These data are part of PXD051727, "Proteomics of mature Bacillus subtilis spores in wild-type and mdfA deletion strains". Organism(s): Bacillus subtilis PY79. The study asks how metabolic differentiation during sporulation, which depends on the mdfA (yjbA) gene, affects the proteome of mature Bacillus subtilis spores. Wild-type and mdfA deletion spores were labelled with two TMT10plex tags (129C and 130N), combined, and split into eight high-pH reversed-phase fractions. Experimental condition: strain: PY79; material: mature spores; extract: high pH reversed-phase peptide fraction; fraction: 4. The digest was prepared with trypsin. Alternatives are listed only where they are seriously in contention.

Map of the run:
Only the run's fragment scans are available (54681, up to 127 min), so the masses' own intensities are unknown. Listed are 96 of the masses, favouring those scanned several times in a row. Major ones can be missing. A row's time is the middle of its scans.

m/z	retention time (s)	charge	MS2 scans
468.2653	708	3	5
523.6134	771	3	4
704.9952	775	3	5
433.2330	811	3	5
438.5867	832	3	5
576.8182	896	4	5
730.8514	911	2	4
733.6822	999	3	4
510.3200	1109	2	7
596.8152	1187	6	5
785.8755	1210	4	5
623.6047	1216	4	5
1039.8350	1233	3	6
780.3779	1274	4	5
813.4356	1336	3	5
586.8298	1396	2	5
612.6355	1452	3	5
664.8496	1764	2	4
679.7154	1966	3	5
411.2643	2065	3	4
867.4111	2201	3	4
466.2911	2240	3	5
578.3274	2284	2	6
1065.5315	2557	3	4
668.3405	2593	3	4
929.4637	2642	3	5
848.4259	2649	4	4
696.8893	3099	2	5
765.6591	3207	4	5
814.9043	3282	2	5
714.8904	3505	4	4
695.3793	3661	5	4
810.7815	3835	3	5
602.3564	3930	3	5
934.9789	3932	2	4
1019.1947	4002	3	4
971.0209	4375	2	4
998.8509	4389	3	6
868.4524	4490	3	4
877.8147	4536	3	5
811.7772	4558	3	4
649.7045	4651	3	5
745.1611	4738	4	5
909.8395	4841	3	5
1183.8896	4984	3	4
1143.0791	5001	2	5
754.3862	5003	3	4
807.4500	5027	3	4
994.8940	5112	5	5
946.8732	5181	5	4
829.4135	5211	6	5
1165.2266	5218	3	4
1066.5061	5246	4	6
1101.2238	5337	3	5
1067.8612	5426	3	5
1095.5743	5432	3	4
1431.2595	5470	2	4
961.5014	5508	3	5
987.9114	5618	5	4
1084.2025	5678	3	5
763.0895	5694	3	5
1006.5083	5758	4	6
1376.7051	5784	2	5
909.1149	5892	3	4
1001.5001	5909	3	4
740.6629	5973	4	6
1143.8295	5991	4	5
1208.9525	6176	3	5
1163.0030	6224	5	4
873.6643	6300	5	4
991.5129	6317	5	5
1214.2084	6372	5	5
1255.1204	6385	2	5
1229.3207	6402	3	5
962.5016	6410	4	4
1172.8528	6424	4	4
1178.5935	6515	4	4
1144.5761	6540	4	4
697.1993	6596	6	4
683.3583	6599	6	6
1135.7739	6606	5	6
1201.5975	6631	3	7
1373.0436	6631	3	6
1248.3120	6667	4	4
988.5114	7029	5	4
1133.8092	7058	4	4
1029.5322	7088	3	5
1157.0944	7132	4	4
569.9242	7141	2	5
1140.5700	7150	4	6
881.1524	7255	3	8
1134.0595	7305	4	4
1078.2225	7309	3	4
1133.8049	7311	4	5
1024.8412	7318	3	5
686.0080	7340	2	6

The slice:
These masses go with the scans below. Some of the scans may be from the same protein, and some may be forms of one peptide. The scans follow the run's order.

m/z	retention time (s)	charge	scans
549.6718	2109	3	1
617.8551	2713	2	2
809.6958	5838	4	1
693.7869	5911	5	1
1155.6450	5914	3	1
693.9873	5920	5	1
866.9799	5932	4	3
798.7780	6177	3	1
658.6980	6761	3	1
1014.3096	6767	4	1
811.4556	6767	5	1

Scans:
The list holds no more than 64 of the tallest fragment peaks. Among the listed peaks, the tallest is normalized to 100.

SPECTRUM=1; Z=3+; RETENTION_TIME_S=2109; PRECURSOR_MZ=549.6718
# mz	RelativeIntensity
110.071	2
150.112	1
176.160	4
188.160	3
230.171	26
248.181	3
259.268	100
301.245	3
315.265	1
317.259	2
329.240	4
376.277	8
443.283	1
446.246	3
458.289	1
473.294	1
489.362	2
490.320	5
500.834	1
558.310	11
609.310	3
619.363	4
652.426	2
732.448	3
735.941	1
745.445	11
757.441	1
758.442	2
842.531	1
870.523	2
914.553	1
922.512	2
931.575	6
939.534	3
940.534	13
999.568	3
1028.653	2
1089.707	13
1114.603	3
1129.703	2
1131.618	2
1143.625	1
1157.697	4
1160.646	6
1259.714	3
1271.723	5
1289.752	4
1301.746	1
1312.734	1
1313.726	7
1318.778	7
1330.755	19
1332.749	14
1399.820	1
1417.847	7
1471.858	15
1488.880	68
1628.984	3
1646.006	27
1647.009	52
Top candidate: [TMT6plex]-VNDK[TMT6plex]LENK[TMT6plex]
P(correct): 90%
Source protein: Non-homologous end joining protein Ku (ku, O34859)
Fragment ions:
376.277: y1
490.320: y2
619.363: y3
732.448: y4
1089.707: y5
1318.778: y7
329.240: b1
443.283: b2
558.310: b3
458.289: b4^2
1028.653: b5
1157.697: b6
473.294: y2-17
1301.746: y7-17
301.245: a1
1129.703: a6
1647.009: p
230.171: whole tag

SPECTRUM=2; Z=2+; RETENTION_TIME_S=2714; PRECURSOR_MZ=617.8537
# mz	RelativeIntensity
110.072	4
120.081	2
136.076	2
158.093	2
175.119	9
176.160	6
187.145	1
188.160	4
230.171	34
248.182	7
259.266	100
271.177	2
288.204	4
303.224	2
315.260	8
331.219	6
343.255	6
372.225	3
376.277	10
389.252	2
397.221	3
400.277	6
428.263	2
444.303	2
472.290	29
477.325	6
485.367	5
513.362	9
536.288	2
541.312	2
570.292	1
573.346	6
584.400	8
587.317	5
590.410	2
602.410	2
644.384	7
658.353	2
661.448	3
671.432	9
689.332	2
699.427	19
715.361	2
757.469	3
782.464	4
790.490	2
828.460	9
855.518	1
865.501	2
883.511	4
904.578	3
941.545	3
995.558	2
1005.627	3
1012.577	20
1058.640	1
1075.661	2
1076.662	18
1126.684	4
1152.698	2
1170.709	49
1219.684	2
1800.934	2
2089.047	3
Top candidate: [TMT6plex]-IGIAN[Deamidated]M[Oxidation]TIR
P(correct): 99%
Source protein: Non-homologous end joining protein Ku (ku, O34859)
Fragment ions:
175.119: y1
288.204: y2
389.252: y3
536.288: y4
343.255: b1
400.277: b2
513.362: b3
584.400: b4
699.427: b5
158.093: y1-17
271.177: y2-17
372.225: y3-17
472.290: y4-64
587.317: y5-64
658.353: y6-64
828.460: y8-64
782.464: b6-64
883.511: b7-64
315.260: a1
485.367: a3
671.432: a5
230.171: whole tag

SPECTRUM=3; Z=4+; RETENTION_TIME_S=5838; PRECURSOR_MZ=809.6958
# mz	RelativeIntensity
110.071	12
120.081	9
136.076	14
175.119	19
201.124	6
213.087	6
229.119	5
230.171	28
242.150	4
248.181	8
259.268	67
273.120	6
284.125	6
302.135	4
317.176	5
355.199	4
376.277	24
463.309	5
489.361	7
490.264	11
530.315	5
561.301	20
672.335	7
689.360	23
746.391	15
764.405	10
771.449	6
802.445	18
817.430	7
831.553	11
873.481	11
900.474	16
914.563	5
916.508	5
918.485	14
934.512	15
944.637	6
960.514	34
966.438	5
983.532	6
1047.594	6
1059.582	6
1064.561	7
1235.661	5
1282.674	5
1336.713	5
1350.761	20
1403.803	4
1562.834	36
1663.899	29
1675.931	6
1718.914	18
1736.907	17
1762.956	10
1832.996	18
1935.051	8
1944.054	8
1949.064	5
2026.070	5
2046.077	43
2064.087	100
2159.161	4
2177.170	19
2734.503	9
Top candidate: ETAVTPDK[TMT6plex]APPREDVIDLVSALQASIDR
P(correct): 90%
Source protein: Non-homologous end joining protein Ku (ku, O34859)
Fragment ions:
175.119: y1
490.264: y4
561.301: y5
689.360: y6
802.445: y7
873.481: y8
960.514: y9
1059.582: y10
2734.503: y23
302.135: b3
1736.907: b14
918.485: b15^2
1949.064: b16
2064.087: b17
2177.170: b18
273.120: y2-17
672.335: y6-17
213.087: b2-18
284.125: b3-18
2046.077: b17-18
2159.161: b18-18
201.124: internal VT
229.119: internal ID
242.150: internal LQ
230.171: whole tag

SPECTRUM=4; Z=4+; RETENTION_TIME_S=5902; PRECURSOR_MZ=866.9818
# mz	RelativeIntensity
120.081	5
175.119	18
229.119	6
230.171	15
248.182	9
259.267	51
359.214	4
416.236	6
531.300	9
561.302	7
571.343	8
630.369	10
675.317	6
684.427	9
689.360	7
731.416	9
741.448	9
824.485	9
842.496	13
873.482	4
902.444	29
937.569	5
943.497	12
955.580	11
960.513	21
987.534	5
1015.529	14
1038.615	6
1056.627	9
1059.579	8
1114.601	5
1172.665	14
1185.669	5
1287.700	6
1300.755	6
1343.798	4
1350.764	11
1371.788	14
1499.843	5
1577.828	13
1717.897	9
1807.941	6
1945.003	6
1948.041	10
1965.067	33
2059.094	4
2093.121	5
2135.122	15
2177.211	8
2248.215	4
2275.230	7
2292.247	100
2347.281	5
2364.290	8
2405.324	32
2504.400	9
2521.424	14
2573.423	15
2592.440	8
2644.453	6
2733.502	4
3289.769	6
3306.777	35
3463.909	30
Relative to scan 3, this peptide measures about 229.14 Da heavier. Shared peaks include scan 3's y1, y5, y6, y8, y9 and y10.
Top candidate: [TMT6plex]-ETAVTPDK[TMT6plex]APPREDVIDLVSALQASIDR
P(correct): 99%
Source protein: Non-homologous end joining protein Ku (ku, O34859)
Fragment ions:
175.119: y1
561.302: y5
689.360: y6
873.482: y8
960.513: y9
1059.579: y10
1172.665: y11
1287.700: y12
1499.843: y14
359.214: b1
531.300: b3
630.369: b4
731.416: b5
943.497: b7
1300.755: b8
1371.788: b9
2592.440: b20
2504.400: y21-18
2275.230: b17-18
1343.798: a9
230.171: whole tag

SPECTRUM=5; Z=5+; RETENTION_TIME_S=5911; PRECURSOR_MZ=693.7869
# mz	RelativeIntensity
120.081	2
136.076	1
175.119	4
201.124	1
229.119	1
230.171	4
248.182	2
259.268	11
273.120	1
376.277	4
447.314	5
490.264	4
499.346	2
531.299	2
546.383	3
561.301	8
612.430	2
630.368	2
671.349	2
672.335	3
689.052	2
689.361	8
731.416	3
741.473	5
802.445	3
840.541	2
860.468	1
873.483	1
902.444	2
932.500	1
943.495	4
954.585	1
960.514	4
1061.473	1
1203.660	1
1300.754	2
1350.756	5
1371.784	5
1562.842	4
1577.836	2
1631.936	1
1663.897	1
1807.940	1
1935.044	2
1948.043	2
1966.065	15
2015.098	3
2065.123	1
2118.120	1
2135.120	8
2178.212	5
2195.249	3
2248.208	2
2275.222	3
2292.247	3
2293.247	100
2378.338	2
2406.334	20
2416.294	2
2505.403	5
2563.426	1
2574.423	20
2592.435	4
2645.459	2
The same neutral mass as scan 4, in a different charge state and at about the same time. Recurring here: scan 4's b8, b9, b20, y1, y5, y6, y8 and y9.
Top candidate: [TMT6plex]-ETAVTPDK[TMT6plex]APPREDVIDLVSALQASIDR
P(correct): 99%
Source protein: Non-homologous end joining protein Ku (ku, O34859)
Fragment ions:
175.119: y1
490.264: y4
561.301: y5
689.361: y6
802.445: y7
873.483: y8
960.514: y9
531.299: b3
630.368: b4
731.416: b5
943.495: b7
1300.754: b8
1371.784: b9
1966.065: b14
2065.123: b15
689.052: b15^3
2178.212: b16
2293.247: b17
2406.334: b18
1203.660: b18^2
2505.403: b19
2592.435: b20
273.120: y2-17
671.349: y6-18
672.335: y6-17
1948.043: b14-18
2275.222: b17-18
2574.423: b20-18
2645.459: b21-18
2378.338: a18
201.124: internal VT
229.119: internal ID
230.171: whole tag

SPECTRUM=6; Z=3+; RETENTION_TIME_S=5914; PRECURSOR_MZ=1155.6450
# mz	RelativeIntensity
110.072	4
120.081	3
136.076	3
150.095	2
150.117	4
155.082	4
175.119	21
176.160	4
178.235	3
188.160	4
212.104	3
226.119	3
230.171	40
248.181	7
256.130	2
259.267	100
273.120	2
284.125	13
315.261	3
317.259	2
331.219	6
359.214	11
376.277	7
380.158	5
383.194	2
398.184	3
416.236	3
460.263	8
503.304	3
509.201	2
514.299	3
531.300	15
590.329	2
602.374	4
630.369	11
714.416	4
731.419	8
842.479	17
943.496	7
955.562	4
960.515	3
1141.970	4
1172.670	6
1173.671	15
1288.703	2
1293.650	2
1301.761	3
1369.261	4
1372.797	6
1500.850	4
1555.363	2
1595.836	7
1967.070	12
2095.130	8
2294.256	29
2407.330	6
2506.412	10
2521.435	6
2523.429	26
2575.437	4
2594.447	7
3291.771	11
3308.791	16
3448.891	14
The same neutral mass as scan 5, at another charge and at about the same time. Shared peaks include that scan's b3, b4, b5, b7, y1 and y9.
Top candidate: [TMT6plex]-ETAVTPDK[TMT6plex]APPREDVIDLVSALQASIDR
P(correct): 90%
Source protein: Non-homologous end joining protein Ku (ku, O34859)
Fragment ions:
175.119: y1
960.515: y9
1172.670: y11
359.214: b1
460.263: b2
531.300: b3
630.369: b4
731.419: b5
943.496: b7
273.120: y2-17
331.219: a1
503.304: a3
602.374: a4
230.171: whole tag

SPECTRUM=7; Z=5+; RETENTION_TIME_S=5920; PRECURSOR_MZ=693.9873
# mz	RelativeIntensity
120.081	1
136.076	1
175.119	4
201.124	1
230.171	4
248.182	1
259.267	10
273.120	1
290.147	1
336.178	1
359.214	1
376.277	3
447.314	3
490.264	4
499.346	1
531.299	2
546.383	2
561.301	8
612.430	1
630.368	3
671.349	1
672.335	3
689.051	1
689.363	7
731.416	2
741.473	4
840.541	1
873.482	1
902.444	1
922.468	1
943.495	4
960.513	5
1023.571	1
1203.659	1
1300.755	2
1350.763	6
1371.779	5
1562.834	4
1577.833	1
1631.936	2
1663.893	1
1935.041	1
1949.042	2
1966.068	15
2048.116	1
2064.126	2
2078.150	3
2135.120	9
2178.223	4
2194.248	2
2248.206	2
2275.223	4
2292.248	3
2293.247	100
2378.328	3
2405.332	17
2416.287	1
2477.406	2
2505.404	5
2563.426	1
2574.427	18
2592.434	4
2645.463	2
Top candidate: [TMT6plex]-ETAVTPDK[TMT6plex]APPREDVIDLVSALQASIDR isolated at M+1
P(correct): 99%
Source protein: Non-homologous end joining protein Ku (ku, O34859)
Fragment ions:
175.119: y1
290.147: y2
490.264: y4
561.301: y5
689.363: y6
873.482: y8
960.513: y9
359.214: b1
531.299: b3
630.368: b4
731.416: b5
943.495: b7
1300.755: b8
1966.068: b14
689.051: b15^3
2178.223: b16
2293.247: b17
2505.404: b19
2592.434: b20
273.120: y2-17
671.349: y6-18
672.335: y6-17
336.178: y6-18^2
1949.042: b14-17
2048.116: b15-17
2275.223: b17-18
2574.427: b20-18
2645.463: b21-18
2477.406: a19
201.124: internal VT
230.171: whole tag

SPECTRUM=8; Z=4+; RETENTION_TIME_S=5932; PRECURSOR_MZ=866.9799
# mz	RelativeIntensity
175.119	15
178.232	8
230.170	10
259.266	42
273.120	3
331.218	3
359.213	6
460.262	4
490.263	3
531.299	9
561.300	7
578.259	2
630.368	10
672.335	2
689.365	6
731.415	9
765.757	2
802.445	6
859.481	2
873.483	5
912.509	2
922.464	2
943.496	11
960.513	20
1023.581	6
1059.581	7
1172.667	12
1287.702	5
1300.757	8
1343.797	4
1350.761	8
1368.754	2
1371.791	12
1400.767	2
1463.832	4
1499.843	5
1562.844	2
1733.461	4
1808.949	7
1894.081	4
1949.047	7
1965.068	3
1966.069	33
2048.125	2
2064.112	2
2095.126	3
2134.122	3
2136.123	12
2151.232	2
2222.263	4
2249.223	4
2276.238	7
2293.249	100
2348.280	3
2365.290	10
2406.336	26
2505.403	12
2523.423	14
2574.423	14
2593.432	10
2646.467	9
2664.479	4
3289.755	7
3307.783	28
Same precursor as scan 4. The peaks in common include scan 4's y5, y6, y8, y9, y10, y11, y12 and y14.
Top candidate: [TMT6plex]-ETAVTPDK[TMT6plex]APPREDVIDLVSALQASIDR
P(correct): 99%
Source protein: Non-homologous end joining protein Ku (ku, O34859)
Fragment ions:
175.119: y1
490.263: y4
561.300: y5
689.365: y6
802.445: y7
873.483: y8
960.513: y9
1059.581: y10
1172.667: y11
1287.702: y12
1400.767: y13
1499.843: y14
359.213: b1
460.262: b2
531.299: b3
630.368: b4
731.415: b5
943.496: b7
1300.757: b8
1371.791: b9
1966.069: b14
2293.249: b17
2406.336: b18
2505.403: b19
273.120: y2-17
672.335: y6-17
1949.047: b14-17
2048.125: b15-17
2276.238: b17-17
2574.423: b20-18
2646.467: b21-17
331.218: a1
1343.797: a9
230.170: whole tag

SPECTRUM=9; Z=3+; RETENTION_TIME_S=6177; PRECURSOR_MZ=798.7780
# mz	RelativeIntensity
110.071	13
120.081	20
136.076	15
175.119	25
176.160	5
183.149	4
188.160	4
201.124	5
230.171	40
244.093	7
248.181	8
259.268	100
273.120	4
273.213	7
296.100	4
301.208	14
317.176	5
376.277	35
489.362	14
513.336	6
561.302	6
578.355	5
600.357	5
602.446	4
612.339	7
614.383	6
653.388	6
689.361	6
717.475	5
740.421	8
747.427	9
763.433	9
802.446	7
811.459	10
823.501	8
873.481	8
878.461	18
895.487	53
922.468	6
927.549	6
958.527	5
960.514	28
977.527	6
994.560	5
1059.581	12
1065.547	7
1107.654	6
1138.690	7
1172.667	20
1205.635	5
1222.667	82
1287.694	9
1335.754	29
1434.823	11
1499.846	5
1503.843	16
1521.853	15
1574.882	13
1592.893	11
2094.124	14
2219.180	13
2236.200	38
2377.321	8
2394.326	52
Against scan 3, the neutral mass is about 841.44 Da lighter. Recurring here: that scan's y1, y5, y6, y7, y8, y9 and y10. Moved by the same mass: scan 3's b17 to 1222.667 (b9 here), b18 to 1335.754 (b10 here).
Top candidate: [TMT6plex]-APPREDVIDLVSALQASIDR
P(correct): 99%
Source protein: Non-homologous end joining protein Ku (ku, O34859)
Fragment ions:
175.119: y1
561.302: y5
689.361: y6
802.446: y7
873.481: y8
960.514: y9
1059.581: y10
1172.667: y11
1287.694: y12
1499.846: y14
2094.124: y19
301.208: b1
895.487: b6
994.560: b7
1222.667: b9
1335.754: b10
1434.823: b11
1521.853: b12
1592.893: b13
273.120: y2-17
763.433: b5-17
878.461: b6-17
977.527: b7-17
1205.635: b9-17
1503.843: b12-18
1574.882: b13-18
273.213: a1
2394.326: p
201.124: internal SI
230.171: whole tag

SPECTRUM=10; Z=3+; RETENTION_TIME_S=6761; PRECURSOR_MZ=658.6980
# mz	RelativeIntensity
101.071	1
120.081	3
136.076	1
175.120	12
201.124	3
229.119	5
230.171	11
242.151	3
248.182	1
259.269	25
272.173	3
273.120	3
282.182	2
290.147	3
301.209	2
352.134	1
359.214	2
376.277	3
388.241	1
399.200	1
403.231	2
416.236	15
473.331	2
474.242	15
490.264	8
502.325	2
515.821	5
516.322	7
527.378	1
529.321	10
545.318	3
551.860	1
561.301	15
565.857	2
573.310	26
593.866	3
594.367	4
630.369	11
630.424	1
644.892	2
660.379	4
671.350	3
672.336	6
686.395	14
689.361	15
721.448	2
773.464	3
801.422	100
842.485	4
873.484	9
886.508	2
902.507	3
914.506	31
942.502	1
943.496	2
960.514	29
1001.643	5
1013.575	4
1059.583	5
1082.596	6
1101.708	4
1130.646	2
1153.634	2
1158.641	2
Top candidate: [TMT6plex]-EDVIDLVSALQASIDR isolated at M+1
P(correct): 99%
Source protein: Non-homologous end joining protein Ku (ku, O34859)
Fragment ions:
175.120: y1
290.147: y2
403.231: y3
490.264: y4
561.301: y5
689.361: y6
873.484: y8
960.514: y9
1059.583: y10
359.214: b1
474.242: b2
573.310: b3
686.395: b4
801.422: b5
914.506: b6
1013.575: b7
273.120: y2-17
671.350: y6-18
672.336: y6-17
942.502: y9-18
943.496: y9-17
1082.596: b8-18
1153.634: b9-18
545.318: a3
886.508: a6
201.124: internal SI
229.119: internal ID
242.151: internal LQ
101.071: immonium Q
230.171: whole tag

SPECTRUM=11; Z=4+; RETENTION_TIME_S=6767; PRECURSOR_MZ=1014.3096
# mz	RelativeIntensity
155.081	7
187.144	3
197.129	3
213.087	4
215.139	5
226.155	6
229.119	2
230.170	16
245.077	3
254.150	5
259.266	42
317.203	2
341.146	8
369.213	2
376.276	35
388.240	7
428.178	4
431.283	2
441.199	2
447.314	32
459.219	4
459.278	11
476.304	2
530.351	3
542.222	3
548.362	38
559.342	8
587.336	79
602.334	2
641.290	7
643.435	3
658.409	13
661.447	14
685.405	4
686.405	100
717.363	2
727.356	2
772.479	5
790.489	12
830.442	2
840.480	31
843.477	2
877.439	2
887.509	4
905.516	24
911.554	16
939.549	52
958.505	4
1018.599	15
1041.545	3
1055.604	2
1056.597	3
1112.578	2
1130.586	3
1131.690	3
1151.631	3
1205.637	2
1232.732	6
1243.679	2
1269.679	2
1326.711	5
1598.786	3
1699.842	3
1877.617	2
Top candidate: [TMT6plex]-SAAQVPGVPDQSNVN[Deamidated]DK[TMT6plex]ELQTAITLIDELTAK[TMT6plex]
P(correct): 30%
Competing matches: [TMT6plex]-SAAQVPGVPDQSN[Deamidated]VNDK[TMT6plex]ELQTAITLIDELTAK[TMT6plex] [30%]; [TMT6plex]-SAAQVPGVPDQSNVNDK[TMT6plex]ELQTAITLIDELTAK[TMT6plex] isolated at M+1 [15%]; [TMT6plex]-SAAQVPGVPDQSNVNDK[TMT6plex]ELQ[Deamidated]TAITLIDELTAK[TMT6plex] [10%]
Source protein: Non-homologous end joining protein Ku (ku, O34859), if the peptide is right
Fragment ions (first sequence):
376.276: y1
447.314: y2
548.362: y3
661.447: y4
790.489: y5
905.516: y6
1018.599: y7
1131.690: y8
1232.732: y9
317.203: b1
388.240: b2
459.278: b3
587.336: b4
686.405: b5
840.480: b7
939.549: b8
1151.631: b10
530.351: y3-18
643.435: y4-18
772.479: y5-18
887.509: y6-18
431.283: a3
559.342: a4
658.409: a5
911.554: a8
155.081: internal PG
187.144: internal IT-28
197.129: internal VP
213.087: internal PD
215.139: internal IT
229.119: internal ID
245.077: internal DE
254.150: internal VPG
341.146: internal PDQ
428.178: internal PDQS
542.222: internal PDQSN
602.334: internal DK[TMT6plex]E
641.290: internal PDQSNV
717.363: internal N[Deamidated]DK[TMT6plex]E
230.170: whole tag

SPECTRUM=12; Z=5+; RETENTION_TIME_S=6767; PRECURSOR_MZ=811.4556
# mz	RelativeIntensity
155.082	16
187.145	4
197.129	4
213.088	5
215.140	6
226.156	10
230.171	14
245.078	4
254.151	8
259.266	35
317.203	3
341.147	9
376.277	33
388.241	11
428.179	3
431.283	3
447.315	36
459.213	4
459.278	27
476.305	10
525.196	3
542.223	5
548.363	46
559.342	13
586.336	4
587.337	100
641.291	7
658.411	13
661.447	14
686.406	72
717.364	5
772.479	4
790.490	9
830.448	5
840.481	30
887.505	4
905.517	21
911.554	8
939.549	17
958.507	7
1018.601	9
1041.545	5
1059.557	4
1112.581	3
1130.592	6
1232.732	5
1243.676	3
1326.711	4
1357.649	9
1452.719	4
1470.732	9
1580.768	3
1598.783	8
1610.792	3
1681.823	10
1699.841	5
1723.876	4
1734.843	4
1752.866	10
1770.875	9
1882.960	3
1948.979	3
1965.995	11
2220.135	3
Top candidate: [TMT6plex]-SAAQVPGVPDQSNVNDK[TMT6plex]ELQTAITLIDELTAK[TMT6plex]
P(correct): 90%
Source protein: Non-homologous end joining protein Ku (ku, O34859)
Fragment ions:
376.277: y1
447.315: y2
548.363: y3
661.447: y4
790.490: y5
905.517: y6
1018.601: y7
1232.732: y9
317.203: b1
388.241: b2
459.278: b3
587.337: b4
686.406: b5
840.481: b7
939.549: b8
772.479: y5-18
887.505: y6-18
431.283: a3
559.342: a4
658.411: a5
911.554: a8
155.082: internal PG
187.145: internal IT-28
197.129: internal VP
213.088: internal PD
215.140: internal IT
245.078: internal DE
254.151: internal VPG
341.147: internal PDQ
428.179: internal PDQS
459.213: internal DELT
542.223: internal PDQSN
641.291: internal PDQSNV
230.171: whole tag

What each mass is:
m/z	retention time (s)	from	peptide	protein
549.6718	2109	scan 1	[TMT6plex]-VNDK[TMT6plex]LENK[TMT6plex]	ku
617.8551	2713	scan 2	[TMT6plex]-IGIAN[Deamidated]M[Oxidation]TIR	ku
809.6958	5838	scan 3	ETAVTPDK[TMT6plex]APPREDVIDLVSALQASIDR	ku
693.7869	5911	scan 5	[TMT6plex]-ETAVTPDK[TMT6plex]APPREDVIDLVSALQASIDR	ku
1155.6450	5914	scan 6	[TMT6plex]-ETAVTPDK[TMT6plex]APPREDVIDLVSALQASIDR	ku
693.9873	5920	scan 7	[TMT6plex]-ETAVTPDK[TMT6plex]APPREDVIDLVSALQASIDR isolated at M+1	ku
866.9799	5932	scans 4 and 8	[TMT6plex]-ETAVTPDK[TMT6plex]APPREDVIDLVSALQASIDR	ku
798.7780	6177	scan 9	[TMT6plex]-APPREDVIDLVSALQASIDR	ku
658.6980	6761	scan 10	[TMT6plex]-EDVIDLVSALQASIDR isolated at M+1	ku
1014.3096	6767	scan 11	[TMT6plex]-SAAQVPGVPDQSNVN[Deamidated]DK[TMT6plex]ELQTAITLIDELTAK[TMT6plex] (only a guess)	ku, if the peptide is right
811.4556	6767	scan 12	[TMT6plex]-SAAQVPGVPDQSNVNDK[TMT6plex]ELQTAITLIDELTAK[TMT6plex]	ku

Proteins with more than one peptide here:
- Scans 1, 2, 3, 4, 5, 6, 7, 8, 9, 10 and 12: 6 peptides of Non-homologous end joining protein Ku (ku, O34859). These scans cover residues 153-161, 189-220 and 238-273 of its 311 residues. Scan 11 may belong here too.